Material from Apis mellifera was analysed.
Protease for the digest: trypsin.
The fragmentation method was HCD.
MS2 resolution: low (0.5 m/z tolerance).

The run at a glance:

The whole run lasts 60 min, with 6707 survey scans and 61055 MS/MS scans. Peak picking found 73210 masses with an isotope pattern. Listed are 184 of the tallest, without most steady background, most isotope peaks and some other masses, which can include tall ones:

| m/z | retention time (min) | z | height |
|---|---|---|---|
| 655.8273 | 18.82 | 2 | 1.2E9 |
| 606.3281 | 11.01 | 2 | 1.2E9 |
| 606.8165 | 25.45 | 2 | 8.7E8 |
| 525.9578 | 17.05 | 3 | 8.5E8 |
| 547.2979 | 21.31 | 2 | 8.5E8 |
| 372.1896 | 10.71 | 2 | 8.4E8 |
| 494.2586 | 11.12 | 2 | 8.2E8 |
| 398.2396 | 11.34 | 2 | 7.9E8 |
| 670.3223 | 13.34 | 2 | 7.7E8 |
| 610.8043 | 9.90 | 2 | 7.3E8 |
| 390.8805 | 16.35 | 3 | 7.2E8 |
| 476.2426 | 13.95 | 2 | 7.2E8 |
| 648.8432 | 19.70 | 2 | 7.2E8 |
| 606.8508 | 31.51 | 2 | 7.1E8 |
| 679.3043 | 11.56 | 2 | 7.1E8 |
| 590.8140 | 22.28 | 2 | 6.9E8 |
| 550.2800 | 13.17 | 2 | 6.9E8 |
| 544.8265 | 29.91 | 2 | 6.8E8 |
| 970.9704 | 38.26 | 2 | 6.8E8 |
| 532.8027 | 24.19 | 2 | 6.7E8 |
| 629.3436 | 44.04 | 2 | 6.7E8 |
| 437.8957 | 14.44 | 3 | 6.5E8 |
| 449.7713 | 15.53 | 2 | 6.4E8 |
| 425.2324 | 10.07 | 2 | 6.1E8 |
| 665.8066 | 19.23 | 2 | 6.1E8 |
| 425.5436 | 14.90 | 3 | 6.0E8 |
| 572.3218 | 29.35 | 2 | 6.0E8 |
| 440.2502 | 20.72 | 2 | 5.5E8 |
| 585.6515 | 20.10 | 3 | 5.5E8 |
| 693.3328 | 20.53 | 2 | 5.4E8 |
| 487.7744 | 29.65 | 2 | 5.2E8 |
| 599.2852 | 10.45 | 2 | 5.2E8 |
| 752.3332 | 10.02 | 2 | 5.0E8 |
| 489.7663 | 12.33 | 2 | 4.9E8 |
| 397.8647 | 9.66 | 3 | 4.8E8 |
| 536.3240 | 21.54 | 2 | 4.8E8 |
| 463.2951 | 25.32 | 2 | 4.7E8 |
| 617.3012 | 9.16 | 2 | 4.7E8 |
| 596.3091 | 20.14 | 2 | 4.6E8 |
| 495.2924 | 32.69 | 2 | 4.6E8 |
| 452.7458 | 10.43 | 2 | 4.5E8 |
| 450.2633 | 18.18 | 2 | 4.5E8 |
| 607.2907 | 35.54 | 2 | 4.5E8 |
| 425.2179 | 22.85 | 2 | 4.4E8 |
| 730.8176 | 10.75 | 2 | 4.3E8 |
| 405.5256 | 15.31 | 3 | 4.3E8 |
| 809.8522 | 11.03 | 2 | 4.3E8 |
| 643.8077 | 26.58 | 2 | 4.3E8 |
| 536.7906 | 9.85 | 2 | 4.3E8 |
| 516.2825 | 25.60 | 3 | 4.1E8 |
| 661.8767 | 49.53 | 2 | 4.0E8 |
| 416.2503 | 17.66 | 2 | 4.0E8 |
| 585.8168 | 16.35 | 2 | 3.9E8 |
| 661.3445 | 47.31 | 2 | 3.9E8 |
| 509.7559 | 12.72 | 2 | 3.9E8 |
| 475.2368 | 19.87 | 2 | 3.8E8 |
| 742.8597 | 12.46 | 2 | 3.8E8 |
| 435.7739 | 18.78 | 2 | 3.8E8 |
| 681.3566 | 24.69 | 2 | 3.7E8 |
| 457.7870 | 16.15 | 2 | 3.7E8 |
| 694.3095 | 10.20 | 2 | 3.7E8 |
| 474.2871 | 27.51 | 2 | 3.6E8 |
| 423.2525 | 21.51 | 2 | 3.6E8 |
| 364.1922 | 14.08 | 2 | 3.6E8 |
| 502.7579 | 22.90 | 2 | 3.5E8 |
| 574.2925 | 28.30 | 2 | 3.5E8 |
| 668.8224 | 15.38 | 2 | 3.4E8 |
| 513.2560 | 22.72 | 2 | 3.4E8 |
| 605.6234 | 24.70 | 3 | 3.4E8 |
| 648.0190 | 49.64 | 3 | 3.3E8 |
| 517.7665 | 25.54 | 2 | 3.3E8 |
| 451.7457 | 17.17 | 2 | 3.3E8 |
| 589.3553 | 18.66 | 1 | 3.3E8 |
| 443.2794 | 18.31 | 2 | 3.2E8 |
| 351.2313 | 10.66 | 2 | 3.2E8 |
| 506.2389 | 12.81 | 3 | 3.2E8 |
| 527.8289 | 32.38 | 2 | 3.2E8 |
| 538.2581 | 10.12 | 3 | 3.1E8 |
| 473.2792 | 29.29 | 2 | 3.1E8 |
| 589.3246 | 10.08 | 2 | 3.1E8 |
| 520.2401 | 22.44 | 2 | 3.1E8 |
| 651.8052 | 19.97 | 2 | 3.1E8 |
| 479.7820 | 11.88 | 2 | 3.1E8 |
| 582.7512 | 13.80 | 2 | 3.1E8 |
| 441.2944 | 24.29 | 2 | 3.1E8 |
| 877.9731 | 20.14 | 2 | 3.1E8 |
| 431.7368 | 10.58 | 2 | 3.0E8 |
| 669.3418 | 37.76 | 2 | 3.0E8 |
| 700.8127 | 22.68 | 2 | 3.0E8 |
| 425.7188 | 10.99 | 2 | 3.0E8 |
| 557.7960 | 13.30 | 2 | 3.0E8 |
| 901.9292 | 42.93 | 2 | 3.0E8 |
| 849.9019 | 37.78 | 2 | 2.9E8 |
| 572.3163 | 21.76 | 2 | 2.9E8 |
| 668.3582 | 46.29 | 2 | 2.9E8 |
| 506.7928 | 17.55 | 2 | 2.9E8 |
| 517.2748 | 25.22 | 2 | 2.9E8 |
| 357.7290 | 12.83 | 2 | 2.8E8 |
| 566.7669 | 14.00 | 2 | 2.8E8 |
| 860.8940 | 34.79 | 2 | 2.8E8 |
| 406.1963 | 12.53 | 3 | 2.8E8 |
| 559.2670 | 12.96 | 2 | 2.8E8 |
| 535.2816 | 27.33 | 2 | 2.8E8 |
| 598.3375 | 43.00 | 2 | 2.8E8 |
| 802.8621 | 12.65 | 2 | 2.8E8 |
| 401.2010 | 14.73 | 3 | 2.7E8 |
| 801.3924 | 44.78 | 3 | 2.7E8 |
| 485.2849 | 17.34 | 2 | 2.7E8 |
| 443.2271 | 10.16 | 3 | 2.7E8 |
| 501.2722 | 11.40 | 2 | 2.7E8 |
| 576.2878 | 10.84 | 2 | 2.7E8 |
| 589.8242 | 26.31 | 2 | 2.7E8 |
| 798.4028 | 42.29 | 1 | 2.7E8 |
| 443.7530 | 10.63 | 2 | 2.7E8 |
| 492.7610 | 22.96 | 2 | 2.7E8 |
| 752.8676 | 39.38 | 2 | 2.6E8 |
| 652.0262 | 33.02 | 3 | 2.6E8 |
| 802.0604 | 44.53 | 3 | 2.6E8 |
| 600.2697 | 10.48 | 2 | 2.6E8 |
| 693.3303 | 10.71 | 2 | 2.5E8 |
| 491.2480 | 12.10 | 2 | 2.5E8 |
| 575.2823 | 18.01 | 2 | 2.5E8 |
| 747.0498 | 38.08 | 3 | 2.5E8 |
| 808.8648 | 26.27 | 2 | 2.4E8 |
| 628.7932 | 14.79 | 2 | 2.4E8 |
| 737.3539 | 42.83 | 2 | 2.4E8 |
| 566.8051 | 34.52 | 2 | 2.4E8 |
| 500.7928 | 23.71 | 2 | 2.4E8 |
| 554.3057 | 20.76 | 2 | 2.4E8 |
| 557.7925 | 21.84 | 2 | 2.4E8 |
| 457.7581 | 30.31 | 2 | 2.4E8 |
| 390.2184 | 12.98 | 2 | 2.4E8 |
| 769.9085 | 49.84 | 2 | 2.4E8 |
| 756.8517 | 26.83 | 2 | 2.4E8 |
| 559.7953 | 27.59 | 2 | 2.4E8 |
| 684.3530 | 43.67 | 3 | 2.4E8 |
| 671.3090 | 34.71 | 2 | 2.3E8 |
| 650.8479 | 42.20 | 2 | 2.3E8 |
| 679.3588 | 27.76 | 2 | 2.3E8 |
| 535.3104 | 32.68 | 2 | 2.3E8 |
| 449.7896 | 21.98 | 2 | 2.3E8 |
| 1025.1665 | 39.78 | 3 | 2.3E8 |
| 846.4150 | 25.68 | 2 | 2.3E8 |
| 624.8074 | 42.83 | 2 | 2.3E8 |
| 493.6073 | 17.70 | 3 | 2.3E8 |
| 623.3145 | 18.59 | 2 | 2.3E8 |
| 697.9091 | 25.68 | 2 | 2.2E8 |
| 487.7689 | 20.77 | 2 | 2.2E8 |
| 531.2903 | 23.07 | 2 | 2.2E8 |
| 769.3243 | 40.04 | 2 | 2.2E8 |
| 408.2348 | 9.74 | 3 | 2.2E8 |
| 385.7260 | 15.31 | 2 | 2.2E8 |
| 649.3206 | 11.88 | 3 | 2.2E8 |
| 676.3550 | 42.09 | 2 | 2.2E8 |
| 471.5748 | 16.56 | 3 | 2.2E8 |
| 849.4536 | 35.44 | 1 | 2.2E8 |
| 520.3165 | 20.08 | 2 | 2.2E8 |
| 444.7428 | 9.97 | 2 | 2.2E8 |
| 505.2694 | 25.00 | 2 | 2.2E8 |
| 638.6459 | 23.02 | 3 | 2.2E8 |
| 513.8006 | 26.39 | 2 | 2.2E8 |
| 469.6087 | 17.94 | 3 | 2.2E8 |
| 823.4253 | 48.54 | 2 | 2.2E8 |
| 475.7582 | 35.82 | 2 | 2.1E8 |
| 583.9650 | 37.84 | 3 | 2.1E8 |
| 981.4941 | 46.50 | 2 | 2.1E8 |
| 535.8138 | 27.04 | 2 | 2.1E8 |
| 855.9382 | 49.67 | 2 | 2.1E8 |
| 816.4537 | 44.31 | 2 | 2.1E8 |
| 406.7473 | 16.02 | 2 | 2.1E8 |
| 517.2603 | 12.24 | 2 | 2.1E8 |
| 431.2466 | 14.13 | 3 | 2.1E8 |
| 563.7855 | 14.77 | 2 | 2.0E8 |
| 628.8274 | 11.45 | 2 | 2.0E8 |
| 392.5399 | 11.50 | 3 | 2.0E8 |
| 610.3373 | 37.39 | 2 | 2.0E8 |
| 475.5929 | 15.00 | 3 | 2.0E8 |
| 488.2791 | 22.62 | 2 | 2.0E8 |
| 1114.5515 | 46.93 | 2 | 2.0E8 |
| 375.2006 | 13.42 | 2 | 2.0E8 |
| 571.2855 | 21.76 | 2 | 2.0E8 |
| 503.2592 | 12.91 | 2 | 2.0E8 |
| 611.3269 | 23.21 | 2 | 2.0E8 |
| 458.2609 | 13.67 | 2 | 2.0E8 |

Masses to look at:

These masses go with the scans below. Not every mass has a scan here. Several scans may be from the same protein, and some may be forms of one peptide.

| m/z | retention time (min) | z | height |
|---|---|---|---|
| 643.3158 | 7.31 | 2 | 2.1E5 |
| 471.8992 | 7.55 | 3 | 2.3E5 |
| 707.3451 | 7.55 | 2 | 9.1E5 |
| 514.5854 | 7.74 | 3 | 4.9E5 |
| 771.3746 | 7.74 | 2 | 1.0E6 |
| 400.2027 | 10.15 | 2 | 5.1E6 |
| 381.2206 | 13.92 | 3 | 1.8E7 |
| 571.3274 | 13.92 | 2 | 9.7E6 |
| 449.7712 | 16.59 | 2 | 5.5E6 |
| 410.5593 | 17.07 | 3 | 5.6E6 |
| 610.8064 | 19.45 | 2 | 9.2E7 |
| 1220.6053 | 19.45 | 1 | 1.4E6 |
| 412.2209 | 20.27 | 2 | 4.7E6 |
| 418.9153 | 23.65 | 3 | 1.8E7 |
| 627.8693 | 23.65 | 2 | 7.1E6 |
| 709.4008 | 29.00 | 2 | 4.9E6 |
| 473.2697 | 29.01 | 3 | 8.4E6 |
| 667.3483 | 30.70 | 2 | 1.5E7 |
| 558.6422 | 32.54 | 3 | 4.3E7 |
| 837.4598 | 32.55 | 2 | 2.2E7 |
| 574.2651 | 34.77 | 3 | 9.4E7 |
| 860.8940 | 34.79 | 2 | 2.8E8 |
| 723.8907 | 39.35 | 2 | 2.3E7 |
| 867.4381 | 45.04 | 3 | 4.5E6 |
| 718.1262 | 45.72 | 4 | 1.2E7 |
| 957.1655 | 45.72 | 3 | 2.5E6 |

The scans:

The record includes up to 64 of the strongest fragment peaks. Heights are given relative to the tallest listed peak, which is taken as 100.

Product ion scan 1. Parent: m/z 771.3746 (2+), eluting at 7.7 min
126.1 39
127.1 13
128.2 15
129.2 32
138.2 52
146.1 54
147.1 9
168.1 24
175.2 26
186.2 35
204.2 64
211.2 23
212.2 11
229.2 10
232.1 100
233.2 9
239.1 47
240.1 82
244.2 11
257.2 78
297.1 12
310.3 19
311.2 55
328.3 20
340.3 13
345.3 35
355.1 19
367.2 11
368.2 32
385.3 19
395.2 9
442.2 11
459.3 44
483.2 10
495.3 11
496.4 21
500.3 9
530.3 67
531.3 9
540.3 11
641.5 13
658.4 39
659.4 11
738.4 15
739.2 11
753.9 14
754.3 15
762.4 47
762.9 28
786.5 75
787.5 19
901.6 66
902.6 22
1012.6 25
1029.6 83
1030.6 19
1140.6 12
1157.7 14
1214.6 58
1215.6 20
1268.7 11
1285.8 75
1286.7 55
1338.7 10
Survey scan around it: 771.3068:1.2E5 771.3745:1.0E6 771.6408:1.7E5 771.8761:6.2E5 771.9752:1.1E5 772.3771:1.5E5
Peptide call: QQAGQQDQQANIGR
Assignment confidence: 0.99
Identified fragments: y2 = 232.1, y9 = 1029.6, b2-NH3 = 240.1, b2 = 257.2, y12 = 1285.8, y7 = 786.5, y5 = 530.3, y8 = 901.6, y11 = 1214.6, y12 isotope = 1286.7, b3-NH3 = 311.2, b2-H2O = 239.1, parent-H2O++ = 762.4, y4 = 459.3, y6 = 658.4, y3 = 345.3, b4-NH3 = 368.2, y1 = 175.2, b9 or y9-NH3 = 1012.6, y8 isotope = 902.6, b5-NH3 = 496.4, y11 isotope = 1215.6, b3 = 328.3, b3-H2O = 310.3, b4 = 385.3, y9 isotope = 1030.6, y7 isotope = 787.5, b7-H2O = 738.4, y10 = 1157.7, b6 = 641.5, y10-NH3 = 1140.6, b5-H2O = 495.3, y4-NH3 or y8-H2O++ = 442.2, y6 isotope = 659.4, y12-NH3 = 1268.7, b4-H2O = 367.2, a2 = 229.2, y5 isotope = 531.3

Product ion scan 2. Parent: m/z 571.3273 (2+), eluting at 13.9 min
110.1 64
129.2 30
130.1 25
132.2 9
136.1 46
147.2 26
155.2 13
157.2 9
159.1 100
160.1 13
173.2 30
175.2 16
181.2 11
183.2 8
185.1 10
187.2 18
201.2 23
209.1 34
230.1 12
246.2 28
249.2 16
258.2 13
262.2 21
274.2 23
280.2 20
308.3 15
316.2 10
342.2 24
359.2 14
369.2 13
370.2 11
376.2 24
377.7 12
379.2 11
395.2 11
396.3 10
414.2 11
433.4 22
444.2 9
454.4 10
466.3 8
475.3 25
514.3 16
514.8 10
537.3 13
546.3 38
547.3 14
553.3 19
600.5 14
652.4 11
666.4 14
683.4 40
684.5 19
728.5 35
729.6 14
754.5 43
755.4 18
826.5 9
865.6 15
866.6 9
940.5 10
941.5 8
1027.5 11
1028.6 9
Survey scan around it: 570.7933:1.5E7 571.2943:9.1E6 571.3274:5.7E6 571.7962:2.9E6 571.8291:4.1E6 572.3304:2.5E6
Peptide call: YLHQQLLAR
Assignment confidence: 0.98
Identified fragments: imm. H = 110.1, y6 = 728.5, y2 = 246.2, y3-NH3 = 342.2, y7++ = 433.4, y1 = 175.2, a2 = 249.2, y7 = 865.6, y3 = 359.2, y6 isotope = 729.6, y5 = 600.5, b3 = 414.2, y7 isotope = 866.6

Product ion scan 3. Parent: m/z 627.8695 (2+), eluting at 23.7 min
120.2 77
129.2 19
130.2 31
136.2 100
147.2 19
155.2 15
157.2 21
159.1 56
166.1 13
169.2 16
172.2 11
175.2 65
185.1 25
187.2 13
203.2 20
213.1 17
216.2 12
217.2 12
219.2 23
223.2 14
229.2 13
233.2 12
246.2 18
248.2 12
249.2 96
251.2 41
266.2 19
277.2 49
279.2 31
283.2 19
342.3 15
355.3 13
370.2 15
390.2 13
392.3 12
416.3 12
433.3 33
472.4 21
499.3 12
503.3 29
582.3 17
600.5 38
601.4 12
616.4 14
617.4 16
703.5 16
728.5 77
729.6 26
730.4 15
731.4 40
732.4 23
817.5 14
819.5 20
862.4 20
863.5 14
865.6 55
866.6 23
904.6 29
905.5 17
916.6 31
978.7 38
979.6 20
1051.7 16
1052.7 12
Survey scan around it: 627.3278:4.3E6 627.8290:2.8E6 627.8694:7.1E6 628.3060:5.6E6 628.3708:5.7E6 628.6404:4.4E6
Relative to scan 2, the neutral mass is about 113.08 Da heavier. The peaks in common include that scan's y1, y2, y5, y6, y7 and y7++. Moved by the same mass: scan 2's y3 to 472.4 (y4 here).
Peptide call: LYLHQQLLAR
Assignment confidence: 0.99
Identified fragments: imm. Y = 136.2, a2 = 249.2, y6 = 728.5, y1 = 175.2, y7 = 865.6, b2 = 277.2, y8 = 978.7, y5 = 600.5, y7++ = 433.3, y6 isotope = 729.6, y7 isotope = 866.6, y4 = 472.4, y1-H2O = 157.2, y8 isotope = 979.6, y2 = 246.2, y3-NH3 = 342.3, y2-NH3 = 229.2, b3 = 390.2, a4 = 499.3, y5 isotope = 601.4

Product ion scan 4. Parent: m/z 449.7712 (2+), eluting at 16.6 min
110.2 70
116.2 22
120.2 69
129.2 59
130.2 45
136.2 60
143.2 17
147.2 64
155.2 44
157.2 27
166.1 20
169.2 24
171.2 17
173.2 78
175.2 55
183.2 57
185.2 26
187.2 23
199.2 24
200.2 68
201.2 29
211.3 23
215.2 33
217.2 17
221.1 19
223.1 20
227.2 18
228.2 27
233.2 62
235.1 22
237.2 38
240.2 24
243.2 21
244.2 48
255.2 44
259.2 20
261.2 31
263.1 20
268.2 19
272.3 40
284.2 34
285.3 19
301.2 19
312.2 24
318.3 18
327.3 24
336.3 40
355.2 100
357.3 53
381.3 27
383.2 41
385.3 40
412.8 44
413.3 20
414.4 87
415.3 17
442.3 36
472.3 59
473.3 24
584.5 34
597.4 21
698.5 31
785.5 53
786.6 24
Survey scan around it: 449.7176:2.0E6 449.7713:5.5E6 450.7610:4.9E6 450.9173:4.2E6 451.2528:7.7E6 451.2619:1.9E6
Peptide call: LSNGLGPIK
Assignment confidence: 0.90
Identified fragments: y4 = 414.4, a2 = 173.2, y1 = 147.2, y1-H2O = 129.2, b2-H2O = 183.2, y8 = 785.5, y3 = 357.3, y6 = 584.5, y7 = 698.5, y8 isotope = 786.6, y2-NH3 = 243.2, y4 isotope = 415.3

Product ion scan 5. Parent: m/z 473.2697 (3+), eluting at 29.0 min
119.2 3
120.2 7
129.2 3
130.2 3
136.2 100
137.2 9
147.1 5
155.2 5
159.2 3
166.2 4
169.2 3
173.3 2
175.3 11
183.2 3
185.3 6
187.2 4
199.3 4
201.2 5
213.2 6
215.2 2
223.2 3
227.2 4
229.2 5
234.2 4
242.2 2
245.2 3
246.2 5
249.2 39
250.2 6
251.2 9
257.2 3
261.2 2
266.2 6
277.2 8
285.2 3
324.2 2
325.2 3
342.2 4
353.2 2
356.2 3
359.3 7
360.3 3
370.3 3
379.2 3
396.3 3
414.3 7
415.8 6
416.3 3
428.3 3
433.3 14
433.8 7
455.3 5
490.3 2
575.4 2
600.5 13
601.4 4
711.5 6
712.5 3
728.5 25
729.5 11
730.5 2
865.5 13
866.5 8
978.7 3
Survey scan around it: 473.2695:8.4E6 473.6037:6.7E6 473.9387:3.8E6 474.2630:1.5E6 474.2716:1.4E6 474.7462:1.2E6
Compared with scan 3, the neutral mass is about 163.06 Da heavier. The peaks in common include that scan's y1, y2, y5, y6, y7, y7++ and y8.
Peptide call: YLYLHQQLLAR
Assignment confidence: 0.99
Identified fragments: imm. Y = 136.2, a2 = 249.2, y6 = 728.5, y7++ = 433.3, y5 = 600.5, y7 = 865.5, y6 isotope = 729.5, y1 = 175.3, y7 isotope = 866.5, b2 = 277.2, y3 = 359.3, y2-NH3 = 229.2, y2 = 246.2, y5 isotope = 601.4, y8 = 978.7

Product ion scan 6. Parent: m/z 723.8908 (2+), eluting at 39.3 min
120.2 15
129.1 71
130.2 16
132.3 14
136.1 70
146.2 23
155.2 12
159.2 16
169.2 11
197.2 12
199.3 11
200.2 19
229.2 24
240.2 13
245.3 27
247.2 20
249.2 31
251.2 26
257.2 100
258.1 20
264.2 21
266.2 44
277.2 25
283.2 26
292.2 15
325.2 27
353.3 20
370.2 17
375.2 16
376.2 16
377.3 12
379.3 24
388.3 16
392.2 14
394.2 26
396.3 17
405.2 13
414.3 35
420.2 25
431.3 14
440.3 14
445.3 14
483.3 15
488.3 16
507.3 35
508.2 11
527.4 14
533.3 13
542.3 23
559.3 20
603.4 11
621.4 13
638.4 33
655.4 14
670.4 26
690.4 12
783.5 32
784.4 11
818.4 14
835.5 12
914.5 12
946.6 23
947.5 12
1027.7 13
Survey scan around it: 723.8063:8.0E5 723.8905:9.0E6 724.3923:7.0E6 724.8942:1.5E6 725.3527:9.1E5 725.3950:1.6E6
Peptide call: GAQYLYLHQQLL
Assignment confidence: 0.99
Identified fragments: b3 = 257.2, b2 = 129.1, imm. Y = 136.1, y5 = 638.4, y2 = 245.3, b4 = 420.2, a3 = 229.2, b8 = 946.6, y4-H2O = 483.3, y1 = 132.3, a4 = 392.2, b5 = 533.3, y8 = 1027.7, b3-NH3 = 240.2, y5-NH3 = 621.4, b8 isotope = 947.5, y7 = 914.5

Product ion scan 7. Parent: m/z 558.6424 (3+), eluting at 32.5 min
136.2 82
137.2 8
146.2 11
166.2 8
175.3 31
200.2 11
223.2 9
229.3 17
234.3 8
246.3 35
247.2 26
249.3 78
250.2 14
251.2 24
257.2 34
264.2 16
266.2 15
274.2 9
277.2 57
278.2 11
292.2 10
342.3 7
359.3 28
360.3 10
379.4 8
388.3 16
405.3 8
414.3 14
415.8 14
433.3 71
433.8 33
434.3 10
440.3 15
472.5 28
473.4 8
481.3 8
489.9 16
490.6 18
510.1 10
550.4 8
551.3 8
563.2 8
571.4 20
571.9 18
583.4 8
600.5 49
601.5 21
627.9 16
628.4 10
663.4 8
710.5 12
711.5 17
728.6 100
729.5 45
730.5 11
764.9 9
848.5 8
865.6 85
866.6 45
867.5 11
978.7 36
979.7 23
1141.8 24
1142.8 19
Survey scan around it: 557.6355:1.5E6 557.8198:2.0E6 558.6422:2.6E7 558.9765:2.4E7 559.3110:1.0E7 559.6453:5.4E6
Relative to scan 6, the neutral mass is about 227.14 Da heavier. The peaks in common include that scan's b3. Shifted by that mass: that scan's y1 to 359.3 (y3 here), y2 to 472.5 (y4 here), y5 to 865.6 (y7 here), y7 to 1141.8 (y9 here).
Peptide call: GAQYLYLHQQLLAR
Assignment confidence: 0.99
Identified fragments: y6 = 728.6, y7 = 865.6, imm. Y = 136.2, y7++ = 433.3, y5 = 600.5, y6 isotope = 729.5, y7 isotope = 866.6, y8 = 978.7, y2 = 246.3, b3 = 257.2, y1 = 175.3, y3 = 359.3, y4 = 472.5, y9 = 1141.8, y8 isotope = 979.7, y5 isotope = 601.5, y9++ = 571.4, y9 isotope = 1142.8, a3 or y2-NH3 = 229.3, y6-NH3 = 711.5, y10++ = 627.9, y8++ = 489.9, y6-H2O = 710.5, y3 isotope = 360.3, y4 isotope = 473.4, y9-NH3++ = 563.2, b7++ = 405.3, y5-NH3 = 583.4, y7-NH3 = 848.5, y3-NH3 = 342.3

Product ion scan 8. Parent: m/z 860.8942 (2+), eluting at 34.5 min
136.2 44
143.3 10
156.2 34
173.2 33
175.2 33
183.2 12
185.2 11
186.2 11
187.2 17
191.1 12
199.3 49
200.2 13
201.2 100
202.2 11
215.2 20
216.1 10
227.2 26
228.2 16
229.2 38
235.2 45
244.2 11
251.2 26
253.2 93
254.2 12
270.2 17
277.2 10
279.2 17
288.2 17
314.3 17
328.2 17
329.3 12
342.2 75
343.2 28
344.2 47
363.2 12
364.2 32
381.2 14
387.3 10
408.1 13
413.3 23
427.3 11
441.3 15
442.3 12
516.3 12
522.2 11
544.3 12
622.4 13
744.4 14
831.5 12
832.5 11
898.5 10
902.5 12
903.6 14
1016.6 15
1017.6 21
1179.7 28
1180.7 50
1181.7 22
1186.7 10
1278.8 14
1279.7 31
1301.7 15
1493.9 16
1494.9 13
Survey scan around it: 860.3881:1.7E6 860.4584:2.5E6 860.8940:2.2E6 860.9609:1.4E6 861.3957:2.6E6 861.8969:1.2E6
Peptide call: DIDYENVQSLYQPH
Assignment confidence: 0.99
Identified fragments: a2 = 201.2, y2 = 253.2, b3 = 344.2, y2-H2O = 235.2, imm. Y = 136.2, b2 = 229.2, y1 = 156.2, y3-NH3 = 364.2, y6 = 744.4, y3 = 381.2, y3-H2O = 363.2, y4 = 544.3, b7-H2O = 831.5

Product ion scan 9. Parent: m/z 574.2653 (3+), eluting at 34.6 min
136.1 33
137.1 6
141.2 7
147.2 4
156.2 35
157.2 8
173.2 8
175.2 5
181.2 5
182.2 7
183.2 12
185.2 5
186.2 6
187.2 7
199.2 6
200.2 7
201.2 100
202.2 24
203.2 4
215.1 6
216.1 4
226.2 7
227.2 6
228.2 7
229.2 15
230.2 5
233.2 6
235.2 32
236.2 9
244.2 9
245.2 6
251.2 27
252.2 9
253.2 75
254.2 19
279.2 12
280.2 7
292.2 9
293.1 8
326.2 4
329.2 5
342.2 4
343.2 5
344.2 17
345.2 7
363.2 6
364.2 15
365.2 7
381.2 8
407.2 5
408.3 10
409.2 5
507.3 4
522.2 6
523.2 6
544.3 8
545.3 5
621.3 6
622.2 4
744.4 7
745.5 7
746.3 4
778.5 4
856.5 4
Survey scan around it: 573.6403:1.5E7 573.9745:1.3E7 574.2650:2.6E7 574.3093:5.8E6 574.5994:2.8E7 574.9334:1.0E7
Same neutral mass as scan 8, in a different charge state and at about the same time. Shared peaks include that scan's b2, b3, y1, y2, y3, y4 and y6.
Peptide call: DIDYENVQSLYQPH
Assignment confidence: 0.99
Identified fragments: a2 = 201.2, y2 = 253.2, y1 = 156.2, imm. Y = 136.1, y2-H2O = 235.2, b3 = 344.2, y3-NH3 = 364.2, b2 = 229.2, y4 = 544.3, y3 = 381.2, y6 = 744.4, y3-H2O = 363.2, b4 = 507.3, b3-H2O = 326.2

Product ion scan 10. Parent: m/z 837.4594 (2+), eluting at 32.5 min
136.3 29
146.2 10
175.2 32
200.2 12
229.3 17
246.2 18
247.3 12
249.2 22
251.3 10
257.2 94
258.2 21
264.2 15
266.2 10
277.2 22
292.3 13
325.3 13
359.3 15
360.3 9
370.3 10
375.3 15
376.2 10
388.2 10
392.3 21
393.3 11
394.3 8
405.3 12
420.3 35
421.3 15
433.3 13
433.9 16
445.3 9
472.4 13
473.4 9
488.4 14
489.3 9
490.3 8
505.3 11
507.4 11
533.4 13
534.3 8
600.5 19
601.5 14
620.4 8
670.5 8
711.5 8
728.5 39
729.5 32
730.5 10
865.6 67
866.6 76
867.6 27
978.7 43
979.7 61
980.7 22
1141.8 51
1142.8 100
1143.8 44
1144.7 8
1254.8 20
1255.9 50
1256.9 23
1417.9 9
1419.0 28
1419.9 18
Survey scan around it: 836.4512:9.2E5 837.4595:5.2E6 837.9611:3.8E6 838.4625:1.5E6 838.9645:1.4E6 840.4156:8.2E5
The same neutral mass as scan 7, in a different charge state and at about the same time. Shared peaks include scan 7's y3, y4, y5, y6, y7, y7++, y8 and y9.
Peptide call: GAQYLYLHQQLLAR
Assignment confidence: 0.99
Identified fragments: b3 = 257.2, y7 = 865.6, y9 = 1141.8, y8 = 978.7, y6 = 728.5, b4 = 420.3, y1 = 175.2, imm. Y = 136.3, a4 = 392.3, y10 = 1254.8, y5 = 600.5, y2 = 246.2, a3 or y2-NH3 = 229.3, y3 = 359.3, y4 = 472.4, b5 = 533.4, y7++ = 433.3, a5 = 505.3, y11 = 1417.9, y6-NH3 = 711.5

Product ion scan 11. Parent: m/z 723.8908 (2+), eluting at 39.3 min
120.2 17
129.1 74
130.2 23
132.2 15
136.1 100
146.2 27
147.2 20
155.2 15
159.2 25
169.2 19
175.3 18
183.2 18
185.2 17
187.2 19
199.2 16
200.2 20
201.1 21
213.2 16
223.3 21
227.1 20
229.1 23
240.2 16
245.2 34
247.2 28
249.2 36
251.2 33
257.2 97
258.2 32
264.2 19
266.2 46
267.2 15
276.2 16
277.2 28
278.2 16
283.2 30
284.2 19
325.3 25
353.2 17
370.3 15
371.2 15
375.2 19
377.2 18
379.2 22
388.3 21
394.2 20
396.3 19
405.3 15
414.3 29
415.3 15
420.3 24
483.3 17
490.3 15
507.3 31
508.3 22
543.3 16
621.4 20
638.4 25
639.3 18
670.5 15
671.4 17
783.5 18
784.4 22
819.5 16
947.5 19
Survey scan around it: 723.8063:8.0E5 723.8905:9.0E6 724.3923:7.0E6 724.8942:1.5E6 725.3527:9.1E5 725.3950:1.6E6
Same precursor as scan 6 and at about the same time. The peaks in common include that scan's b2, b3, b4, y1, y2 and y5.
Peptide call: GAQYLYLHQQLL
Assignment confidence: 0.99
Identified fragments: imm. Y = 136.1, b3 = 257.2, b2 = 129.1, y2 = 245.2, y5 = 638.4, b4 = 420.3, a3 = 229.1, y4-H2O = 483.3, b3-NH3 = 240.2, y1 = 132.2

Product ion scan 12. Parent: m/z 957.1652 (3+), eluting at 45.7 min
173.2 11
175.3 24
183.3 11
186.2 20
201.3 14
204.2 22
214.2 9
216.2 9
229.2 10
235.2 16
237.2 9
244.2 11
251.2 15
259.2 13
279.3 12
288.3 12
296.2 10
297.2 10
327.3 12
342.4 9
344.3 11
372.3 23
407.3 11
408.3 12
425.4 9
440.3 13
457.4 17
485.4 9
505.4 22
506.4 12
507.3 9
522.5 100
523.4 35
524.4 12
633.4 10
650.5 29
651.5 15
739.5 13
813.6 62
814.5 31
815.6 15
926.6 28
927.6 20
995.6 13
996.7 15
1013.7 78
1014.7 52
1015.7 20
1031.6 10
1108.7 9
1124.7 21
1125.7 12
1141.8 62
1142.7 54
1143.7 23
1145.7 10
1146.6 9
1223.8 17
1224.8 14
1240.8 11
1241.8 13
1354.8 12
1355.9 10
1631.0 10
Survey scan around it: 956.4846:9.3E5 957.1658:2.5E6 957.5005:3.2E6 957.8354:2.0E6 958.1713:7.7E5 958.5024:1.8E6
Peptide call: LSNGLGPIKDIDYENVQSLYQPHLR
Assignment confidence: 0.99
Identified fragments: y4 = 522.5, y8 = 1013.7, y9 = 1141.8, y6 = 813.6, y9 isotope = 1142.7, y8 isotope = 1014.7, y4 isotope = 523.4, y6 isotope = 814.5, y5 = 650.5, y7 = 926.6, y1 = 175.3, b4 = 372.3, y4-NH3 = 505.4, y9-NH3 = 1124.7, y7 isotope = 927.6, a5 = 457.4, y8-NH3 = 996.7, y5 isotope = 651.5, b2 = 201.3, b10 or y16++ = 995.6, y2 = 288.3, y9-NH3 isotope = 1125.7, y11 = 1354.8, y3-NH3 = 408.3, a2 = 173.2, y6++ or y3-H2O = 407.3, y10 = 1240.8, a4 = 344.3, b2-H2O = 183.3, y5-NH3 = 633.4, b3-H2O = 297.2, y11 isotope = 1355.9, b5 = 485.4, b11 = 1108.7, y3 = 425.4

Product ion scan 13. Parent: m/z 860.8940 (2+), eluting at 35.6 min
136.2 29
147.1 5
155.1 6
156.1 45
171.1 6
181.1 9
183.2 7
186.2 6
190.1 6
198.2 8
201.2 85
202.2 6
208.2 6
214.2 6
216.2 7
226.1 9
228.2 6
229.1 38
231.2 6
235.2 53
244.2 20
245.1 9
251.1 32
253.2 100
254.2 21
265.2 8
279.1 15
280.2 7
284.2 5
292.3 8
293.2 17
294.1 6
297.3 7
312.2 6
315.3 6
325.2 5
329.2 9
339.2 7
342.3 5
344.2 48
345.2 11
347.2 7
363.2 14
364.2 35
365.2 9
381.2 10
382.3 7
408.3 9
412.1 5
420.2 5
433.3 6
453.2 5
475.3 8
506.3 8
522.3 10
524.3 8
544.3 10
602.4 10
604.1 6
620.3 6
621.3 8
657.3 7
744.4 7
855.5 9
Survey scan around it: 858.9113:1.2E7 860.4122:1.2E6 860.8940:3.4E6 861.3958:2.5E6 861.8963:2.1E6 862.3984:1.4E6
The same precursor as scan 8. The peaks in common include that scan's b2, b3, y1, y2, y3, y4 and y6.
Peptide call: DIDYENVQSLYQPH
Assignment confidence: 0.99
Identified fragments: y2 = 253.2, a2 = 201.2, y2-H2O = 235.2, b3 = 344.2, y1 = 156.1, b2 = 229.1, y3-NH3 = 364.2, imm. Y = 136.2, y3-H2O = 363.2, y4 = 544.3, y3 = 381.2, y7-NH3 = 855.5, y3-NH3 isotope = 365.2, y5 = 657.3, y6 = 744.4

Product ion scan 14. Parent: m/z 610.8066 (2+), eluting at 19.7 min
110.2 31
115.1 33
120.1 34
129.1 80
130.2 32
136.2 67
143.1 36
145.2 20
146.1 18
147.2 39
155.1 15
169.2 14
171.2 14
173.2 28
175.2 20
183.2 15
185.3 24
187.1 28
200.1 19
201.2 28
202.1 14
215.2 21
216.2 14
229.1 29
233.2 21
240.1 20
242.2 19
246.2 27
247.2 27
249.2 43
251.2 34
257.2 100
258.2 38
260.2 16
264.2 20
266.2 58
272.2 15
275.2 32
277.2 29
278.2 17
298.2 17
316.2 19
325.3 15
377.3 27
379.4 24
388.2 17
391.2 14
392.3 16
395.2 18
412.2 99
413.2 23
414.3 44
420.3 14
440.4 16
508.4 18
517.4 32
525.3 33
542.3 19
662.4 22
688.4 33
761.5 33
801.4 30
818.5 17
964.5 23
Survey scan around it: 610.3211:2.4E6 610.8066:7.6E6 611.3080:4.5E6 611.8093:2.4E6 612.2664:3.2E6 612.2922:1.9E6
Compared with scan 6, the neutral mass is about 226.17 Da lighter. Recurring here: that scan's b2, b3 and b4. Shifted by that mass: that scan's y5 to 412.2 (y3 here), y7 to 688.4 (y5 here), y8 to 801.4 (y6 here).
Peptide call: GAQYLYLHQQ
Assignment confidence: 0.99
Identified fragments: b3 = 257.2, y3 = 412.2, b2 = 129.1, imm. Y = 136.2, y1 = 147.2, y5 = 688.4, y4 = 525.3, y2 = 275.2, imm. H = 110.2, y6 = 801.4, a3 = 229.1, y7 = 964.5, y3 isotope = 413.2, b3-NH3 = 240.1, y3-NH3 = 395.2, a4 = 392.3, b4 = 420.3

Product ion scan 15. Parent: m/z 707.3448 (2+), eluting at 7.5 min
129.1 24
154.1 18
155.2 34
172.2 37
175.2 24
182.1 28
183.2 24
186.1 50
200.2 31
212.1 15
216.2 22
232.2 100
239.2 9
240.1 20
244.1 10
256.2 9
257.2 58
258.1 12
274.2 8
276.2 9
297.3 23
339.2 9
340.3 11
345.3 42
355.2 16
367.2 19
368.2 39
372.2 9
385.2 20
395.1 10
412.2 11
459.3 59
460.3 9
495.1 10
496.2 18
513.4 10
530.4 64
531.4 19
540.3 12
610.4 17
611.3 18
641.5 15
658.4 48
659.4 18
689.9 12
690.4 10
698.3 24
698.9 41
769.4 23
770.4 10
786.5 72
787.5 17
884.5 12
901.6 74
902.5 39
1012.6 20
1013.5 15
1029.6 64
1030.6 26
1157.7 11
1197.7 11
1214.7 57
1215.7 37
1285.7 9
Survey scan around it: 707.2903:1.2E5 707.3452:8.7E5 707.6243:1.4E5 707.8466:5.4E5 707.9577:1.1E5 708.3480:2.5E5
Against scan 1, the neutral mass is about 128.06 Da lighter. Recurring here: that scan's y5, y6, y7, y8, y9, y10, y11 and y12. Shifted by that mass: that scan's b3 to 200.2 (b2 here), b4 to 257.2 (b3 here), b6 to 513.4 (b5 here).
Peptide call: QAGQQDQQANIGR
Assignment confidence: 0.99
Identified fragments: y2 = 232.2, y8 = 901.6, y7 = 786.5, y5 = 530.4, y9 = 1029.6, y4 = 459.3, b3 = 257.2, y11 = 1214.7, y6 = 658.4, y3 = 345.3, b4-NH3 = 368.2, y8 isotope = 902.5, y11 isotope = 1215.7, a2 = 172.2, b2 = 200.2, b2-H2O = 182.1, y9 isotope = 1030.6, parent-H2O++ = 698.3, y1 = 175.2, b4 = 385.2, b3-NH3 = 240.1, y9-NH3 = 1012.6, y5 isotope = 531.4, b4-H2O = 367.2, b5-NH3 = 496.2, y6 isotope = 659.4, b6-NH3 = 611.3, b6-H2O = 610.4, y7 isotope = 787.5, y9-NH3 isotope = 1013.5, b8 = 884.5, y10 = 1157.7, y11-NH3 = 1197.7, b5 = 513.4, y4 isotope = 460.3, y12 = 1285.7, b3-H2O = 239.2

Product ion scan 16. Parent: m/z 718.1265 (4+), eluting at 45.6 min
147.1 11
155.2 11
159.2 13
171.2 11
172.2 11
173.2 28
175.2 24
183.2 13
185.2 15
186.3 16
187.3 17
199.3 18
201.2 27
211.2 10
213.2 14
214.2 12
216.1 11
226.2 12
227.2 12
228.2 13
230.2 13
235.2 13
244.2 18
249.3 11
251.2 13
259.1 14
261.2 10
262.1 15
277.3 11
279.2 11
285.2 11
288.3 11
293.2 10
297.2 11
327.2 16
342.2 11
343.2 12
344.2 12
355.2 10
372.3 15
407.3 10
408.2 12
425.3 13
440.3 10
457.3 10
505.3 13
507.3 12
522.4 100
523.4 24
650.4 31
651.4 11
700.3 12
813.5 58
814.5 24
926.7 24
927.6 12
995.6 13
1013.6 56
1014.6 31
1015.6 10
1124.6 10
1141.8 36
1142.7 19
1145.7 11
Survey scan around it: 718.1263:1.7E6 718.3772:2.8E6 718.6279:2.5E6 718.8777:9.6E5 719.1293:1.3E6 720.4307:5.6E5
The same neutral mass as scan 12, in a different charge state and at about the same time. Shared peaks include that scan's y2, y3, y4, y5, y6, y7, y8 and y9.
Peptide call: LSNGLGPIKDIDYENVQSLYQPHLR
Assignment confidence: 0.99
Identified fragments: y4 = 522.4, y6 = 813.5, y8 = 1013.6, y9 = 1141.8, y8 isotope = 1014.6, y5 = 650.4, a2 = 173.2, b2 = 201.2, y1 = 175.2, y7 = 926.7, y6 isotope = 814.5, y4 isotope = 523.4, y9 isotope = 1142.7, b4 = 372.3, y3++ = 213.2, y4-NH3 = 505.3, b10 or y16++ = 995.6, b2-H2O = 183.2, y3 = 425.3, a4 = 344.2, y7 isotope = 927.6, y8++ = 507.3, y5 isotope = 651.4, b3-H2O = 297.2, y2 = 288.3, b4-NH3 = 355.2, y9-NH3 = 1124.6

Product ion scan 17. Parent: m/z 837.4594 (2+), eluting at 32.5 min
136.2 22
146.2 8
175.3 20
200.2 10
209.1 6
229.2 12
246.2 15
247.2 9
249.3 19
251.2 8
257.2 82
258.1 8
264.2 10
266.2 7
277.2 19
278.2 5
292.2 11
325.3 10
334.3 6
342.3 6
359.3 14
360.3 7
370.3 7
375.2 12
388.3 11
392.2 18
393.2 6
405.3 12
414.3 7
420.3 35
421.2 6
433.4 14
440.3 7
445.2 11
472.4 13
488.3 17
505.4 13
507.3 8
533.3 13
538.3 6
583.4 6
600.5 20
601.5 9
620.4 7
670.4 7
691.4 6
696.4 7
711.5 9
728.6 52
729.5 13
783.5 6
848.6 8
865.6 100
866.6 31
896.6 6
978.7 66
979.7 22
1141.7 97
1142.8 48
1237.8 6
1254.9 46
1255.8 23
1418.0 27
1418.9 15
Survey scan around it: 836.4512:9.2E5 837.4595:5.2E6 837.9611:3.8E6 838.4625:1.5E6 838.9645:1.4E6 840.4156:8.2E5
The same precursor as scan 10 and at about the same time. Recurring here: scan 10's y5, y6, y7, y7++, y8, y9, y10 and y11.
Peptide call: GAQYLYLHQQLLAR
Assignment confidence: 0.99
Identified fragments: y7 = 865.6, y9 = 1141.7, b3 = 257.2, y8 = 978.7, y6 = 728.6, y9 isotope = 1142.8, y10 = 1254.9, b4 = 420.3, y7 isotope = 866.6, y11 = 1418.0, y10 isotope = 1255.8, imm. Y = 136.2, y8 isotope = 979.7, y1 = 175.3, y5 = 600.5, a4 = 392.2, y11 isotope = 1418.9, y2 = 246.2, y3 = 359.3, y7++ = 433.4, b5 = 533.3, a5 = 505.4, y4 = 472.4, y6 isotope = 729.5, a3 or y2-NH3 = 229.2, y5 isotope = 601.5, y6-NH3 = 711.5, y7-NH3 = 848.6, b6 = 696.4, b4 isotope = 421.2, y3-NH3 = 342.3, y10-NH3 = 1237.8, y5-NH3 = 583.4

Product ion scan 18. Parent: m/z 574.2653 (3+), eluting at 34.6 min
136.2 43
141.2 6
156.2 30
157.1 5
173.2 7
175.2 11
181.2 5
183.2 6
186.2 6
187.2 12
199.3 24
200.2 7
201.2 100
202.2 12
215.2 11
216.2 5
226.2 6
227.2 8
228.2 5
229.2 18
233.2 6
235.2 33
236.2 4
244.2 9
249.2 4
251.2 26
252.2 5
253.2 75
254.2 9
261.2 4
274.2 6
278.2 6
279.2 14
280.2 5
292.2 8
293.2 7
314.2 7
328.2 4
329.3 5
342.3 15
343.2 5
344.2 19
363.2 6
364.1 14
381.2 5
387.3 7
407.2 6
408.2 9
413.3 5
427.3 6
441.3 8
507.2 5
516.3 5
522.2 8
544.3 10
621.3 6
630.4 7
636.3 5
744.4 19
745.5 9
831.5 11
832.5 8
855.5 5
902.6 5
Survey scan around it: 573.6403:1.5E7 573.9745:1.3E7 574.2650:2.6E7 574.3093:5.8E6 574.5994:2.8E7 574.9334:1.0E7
Same precursor as scan 9 and at about the same time. The peaks in common include that scan's b2, b3, b4, y1, y2, y3, y4 and y6.
Peptide call: DIDYENVQSLYQPH
Assignment confidence: 0.99
Identified fragments: a2 = 201.2, y2 = 253.2, imm. Y = 136.2, y2-H2O = 235.2, y1 = 156.2, y6 = 744.4, b3 = 344.2, b2 = 229.2, b7-H2O = 831.5, y4 = 544.3, y6 isotope = 745.5, b7-H2O isotope = 832.5, y5++ = 329.3, b5 = 636.3, y3 = 381.2, b4 = 507.2

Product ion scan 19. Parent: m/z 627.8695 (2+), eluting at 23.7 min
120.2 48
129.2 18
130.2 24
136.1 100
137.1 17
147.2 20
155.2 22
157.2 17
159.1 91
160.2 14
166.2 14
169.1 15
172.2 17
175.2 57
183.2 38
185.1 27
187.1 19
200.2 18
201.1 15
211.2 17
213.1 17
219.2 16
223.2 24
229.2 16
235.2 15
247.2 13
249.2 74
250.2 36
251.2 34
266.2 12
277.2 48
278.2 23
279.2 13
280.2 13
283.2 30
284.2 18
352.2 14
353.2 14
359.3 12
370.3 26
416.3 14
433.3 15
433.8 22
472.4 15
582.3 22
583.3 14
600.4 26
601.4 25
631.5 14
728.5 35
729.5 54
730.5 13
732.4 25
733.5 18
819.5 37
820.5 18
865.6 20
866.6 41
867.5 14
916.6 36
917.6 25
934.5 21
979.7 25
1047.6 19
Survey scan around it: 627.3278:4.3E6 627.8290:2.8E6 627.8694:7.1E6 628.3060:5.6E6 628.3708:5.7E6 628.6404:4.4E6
The same precursor as scan 3 and at about the same time. Recurring here: scan 3's b2, y1, y4, y5, y6, y7 and y7++.
Peptide call: LYLHQQLLAR
Assignment confidence: 0.99
Identified fragments: imm. Y = 136.1, a2 = 249.2, y1 = 175.2, b2 = 277.2, y6 = 728.5, y5 = 600.4, y7 = 865.6, y1-H2O = 157.2, y2-NH3 = 229.2, y4 = 472.4, y7++ = 433.3, y3 = 359.3

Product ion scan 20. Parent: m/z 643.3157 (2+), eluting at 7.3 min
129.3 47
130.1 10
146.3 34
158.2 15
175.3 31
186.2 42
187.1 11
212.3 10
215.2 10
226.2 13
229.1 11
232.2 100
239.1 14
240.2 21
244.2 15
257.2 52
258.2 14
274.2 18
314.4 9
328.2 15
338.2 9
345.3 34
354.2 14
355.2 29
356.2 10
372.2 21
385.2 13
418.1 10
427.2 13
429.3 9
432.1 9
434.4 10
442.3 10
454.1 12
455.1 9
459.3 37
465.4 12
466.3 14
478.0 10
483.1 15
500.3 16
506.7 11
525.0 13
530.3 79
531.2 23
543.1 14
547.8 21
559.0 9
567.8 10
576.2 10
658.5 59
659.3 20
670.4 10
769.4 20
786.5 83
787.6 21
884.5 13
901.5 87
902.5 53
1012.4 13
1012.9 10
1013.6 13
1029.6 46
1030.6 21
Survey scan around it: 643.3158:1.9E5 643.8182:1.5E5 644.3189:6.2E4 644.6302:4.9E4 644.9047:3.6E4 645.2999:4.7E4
Relative to scan 15, the neutral mass is about 128.06 Da lighter. Shared peaks include that scan's y2, y3, y4, y5, y6, y7, y8 and y9. Moved by the same mass: that scan's b3 to 129.3 (b2 here), b4 to 257.2 (b3 here), b5 to 385.2 (b4 here).
Peptide call: AGQQDQQANIGR
Assignment confidence: 0.99
Identified fragments: y2 = 232.2, y8 = 901.5, y7 = 786.5, y5 = 530.3, y6 = 658.5, y8 isotope = 902.5, b3 = 257.2, b2 = 129.3, y9 = 1029.6, y4 = 459.3, y3 = 345.3, y1 = 175.3, y5 isotope = 531.2, y7 isotope = 787.6, b3-NH3 = 240.2, y9 isotope = 1030.6, y6 isotope = 659.3, b5 = 500.3, y3-NH3 = 328.2, y1-NH3 = 158.2, b5-NH3 = 483.1, b3-H2O = 239.1, b4 = 385.2, y8-NH3 = 884.5, a3 = 229.1, y2-NH3 = 215.2, y4-NH3 or y8-H2O++ = 442.3

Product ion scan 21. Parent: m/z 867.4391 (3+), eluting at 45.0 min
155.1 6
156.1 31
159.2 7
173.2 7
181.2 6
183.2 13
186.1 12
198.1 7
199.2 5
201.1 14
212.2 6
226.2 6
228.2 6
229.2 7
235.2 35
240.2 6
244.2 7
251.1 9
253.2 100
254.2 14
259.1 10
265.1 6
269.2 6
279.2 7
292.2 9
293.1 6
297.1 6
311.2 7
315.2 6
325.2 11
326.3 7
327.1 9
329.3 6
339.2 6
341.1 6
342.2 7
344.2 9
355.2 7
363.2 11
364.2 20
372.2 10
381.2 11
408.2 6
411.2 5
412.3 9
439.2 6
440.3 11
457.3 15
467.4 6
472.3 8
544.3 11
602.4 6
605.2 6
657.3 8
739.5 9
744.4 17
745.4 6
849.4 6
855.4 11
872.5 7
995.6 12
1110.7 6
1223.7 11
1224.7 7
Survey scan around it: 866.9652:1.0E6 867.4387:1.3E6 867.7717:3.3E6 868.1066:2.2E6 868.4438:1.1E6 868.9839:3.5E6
Relative to scan 12, the neutral mass is about 269.18 Da lighter. Shared peaks include that scan's b2 and b4. Shifted by that mass: that scan's y3 to 156.1 (y1 here), y4 to 253.2 (y2 here), y5 to 381.2 (y3 here), y6 to 544.3 (y4 here), y7 to 657.3 (y5 here).
Peptide call: LSNGLGPIKDIDYENVQSLYQPH
Assignment confidence: 0.99
Identified fragments: y2 = 253.2, y2-H2O = 235.2, y1 = 156.1, y3-NH3 = 364.2, y6 = 744.4, b2 = 201.1, b2-H2O = 183.2, b10 = 995.6, y3 = 381.2, y4 = 544.3, y3-H2O = 363.2, y7-NH3 = 855.4, b12 = 1223.7, b4 = 372.2, a4 = 344.2, y5 = 657.3, y7 = 872.5, b12 isotope = 1224.7, a2 = 173.2, b4-NH3 = 355.2, y6 isotope = 745.4, b5-H2O = 467.4, b20++ = 1110.7, b3 = 315.2, y5++ = 329.3, b3-H2O = 297.1

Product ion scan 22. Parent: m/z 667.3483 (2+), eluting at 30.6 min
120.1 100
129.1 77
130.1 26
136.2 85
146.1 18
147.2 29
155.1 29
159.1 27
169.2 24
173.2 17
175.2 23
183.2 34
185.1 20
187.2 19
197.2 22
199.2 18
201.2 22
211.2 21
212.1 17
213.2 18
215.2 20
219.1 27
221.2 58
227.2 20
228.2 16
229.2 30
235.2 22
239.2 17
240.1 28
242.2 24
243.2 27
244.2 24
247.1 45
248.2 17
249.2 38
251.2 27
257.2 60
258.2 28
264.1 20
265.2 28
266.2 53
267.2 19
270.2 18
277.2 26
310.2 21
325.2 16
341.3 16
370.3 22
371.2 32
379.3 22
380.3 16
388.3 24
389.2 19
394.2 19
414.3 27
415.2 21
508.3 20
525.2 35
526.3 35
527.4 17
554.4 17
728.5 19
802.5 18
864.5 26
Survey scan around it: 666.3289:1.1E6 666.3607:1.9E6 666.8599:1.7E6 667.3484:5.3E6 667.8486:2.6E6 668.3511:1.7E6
Relative to scan 14, this peptide measures about 113.08 Da heavier. The peaks in common include that scan's b2 and b3. Moved by the same mass: scan 14's y2 to 388.3 (y3 here), y3 to 525.2 (y4 here).
Peptide call: GAQYLYLHQQL
Assignment confidence: 0.60
Identified fragments: imm. Y = 136.2, b2 = 129.1, b3 = 257.2, y4 = 525.2, a3 = 229.2, b3-NH3 = 240.1, y2-H2O = 242.2, y3 = 388.3, y3-H2O = 370.3, y4-NH3 = 508.3, b3-H2O = 239.2

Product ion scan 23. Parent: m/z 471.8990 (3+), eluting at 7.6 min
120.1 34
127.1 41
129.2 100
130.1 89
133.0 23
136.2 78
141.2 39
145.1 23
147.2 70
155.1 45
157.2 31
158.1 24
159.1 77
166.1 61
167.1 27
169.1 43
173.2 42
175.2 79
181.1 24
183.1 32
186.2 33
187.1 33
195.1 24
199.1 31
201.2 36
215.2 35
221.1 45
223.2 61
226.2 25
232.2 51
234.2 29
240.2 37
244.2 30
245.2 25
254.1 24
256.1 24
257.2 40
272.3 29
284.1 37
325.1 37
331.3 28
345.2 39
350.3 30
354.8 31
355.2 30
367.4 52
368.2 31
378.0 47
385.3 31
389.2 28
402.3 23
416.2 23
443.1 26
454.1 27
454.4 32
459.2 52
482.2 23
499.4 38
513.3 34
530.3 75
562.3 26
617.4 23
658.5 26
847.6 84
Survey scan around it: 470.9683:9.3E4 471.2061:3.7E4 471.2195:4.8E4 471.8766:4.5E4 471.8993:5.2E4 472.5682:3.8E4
Same neutral mass as scan 15, in a different charge state and at about the same time. The peaks in common include that scan's b4, b5, y1, y2, y3, y4, y5 and y6.
Peptide call: QAGQQDQQANIGR
Assignment confidence: 0.99
Identified fragments: y1 = 175.2, y5 = 530.3, y4 = 459.2, y2 = 232.2, b3 = 257.2, y3 = 345.2, b5 = 513.3, b4 = 385.3, y6 = 658.5

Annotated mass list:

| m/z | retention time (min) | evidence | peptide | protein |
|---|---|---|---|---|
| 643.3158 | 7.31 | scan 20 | AGQQDQQANIGR | Hex110 |
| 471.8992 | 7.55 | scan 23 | QAGQQDQQANIGR | Hex110 |
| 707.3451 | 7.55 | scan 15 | QAGQQDQQANIGR | Hex110 |
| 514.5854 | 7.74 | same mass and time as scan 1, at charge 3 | QQAGQQDQQANIGR | Hex110 |
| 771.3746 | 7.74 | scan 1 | QQAGQQDQQANIGR | Hex110 |
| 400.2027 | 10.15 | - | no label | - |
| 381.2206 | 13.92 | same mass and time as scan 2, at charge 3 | YLHQQLLAR | Hex110 |
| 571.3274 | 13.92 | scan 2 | YLHQQLLAR | Hex110 |
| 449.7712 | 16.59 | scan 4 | LSNGLGPIK | Hex110 |
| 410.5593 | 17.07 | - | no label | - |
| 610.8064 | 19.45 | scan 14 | GAQYLYLHQQ | Hex110 |
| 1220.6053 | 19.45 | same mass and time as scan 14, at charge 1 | GAQYLYLHQQ | Hex110 |
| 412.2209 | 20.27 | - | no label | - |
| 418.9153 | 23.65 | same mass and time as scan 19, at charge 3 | LYLHQQLLAR | Hex110 |
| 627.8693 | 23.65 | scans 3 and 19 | LYLHQQLLAR | Hex110 |
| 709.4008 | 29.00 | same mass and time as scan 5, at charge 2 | YLYLHQQLLAR | Hex110 |
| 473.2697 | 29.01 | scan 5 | YLYLHQQLLAR | Hex110 |
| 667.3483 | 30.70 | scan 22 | GAQYLYLHQQL (uncertain) | Hex110, if the peptide is right |
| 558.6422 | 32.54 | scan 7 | GAQYLYLHQQLLAR | Hex110 |
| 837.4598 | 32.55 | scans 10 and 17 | GAQYLYLHQQLLAR | Hex110 |
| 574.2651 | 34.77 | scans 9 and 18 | DIDYENVQSLYQPH | Hex110 |
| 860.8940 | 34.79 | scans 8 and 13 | DIDYENVQSLYQPH | Hex110 |
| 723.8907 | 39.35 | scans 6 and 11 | GAQYLYLHQQLL | Hex110 |
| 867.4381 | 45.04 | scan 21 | LSNGLGPIKDIDYENVQSLYQPH | Hex110 |
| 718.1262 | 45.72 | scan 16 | LSNGLGPIKDIDYENVQSLYQPHLR | Hex110 |
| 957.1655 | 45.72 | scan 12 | LSNGLGPIKDIDYENVQSLYQPHLR | Hex110 |

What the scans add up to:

- Scans 1, 2, 3, 4, 5, 6, 7, 8, 9, 10, 11, 12, 13, 14, 15, 16, 17, 18, 19, 20, 21 and 23: 13 peptides of Hexamerin 110 (Hex110, A0A7M6UMR7). These scans cover residues 259-286 and 292-316 of its 1010 residues. Scan 22 may belong here too.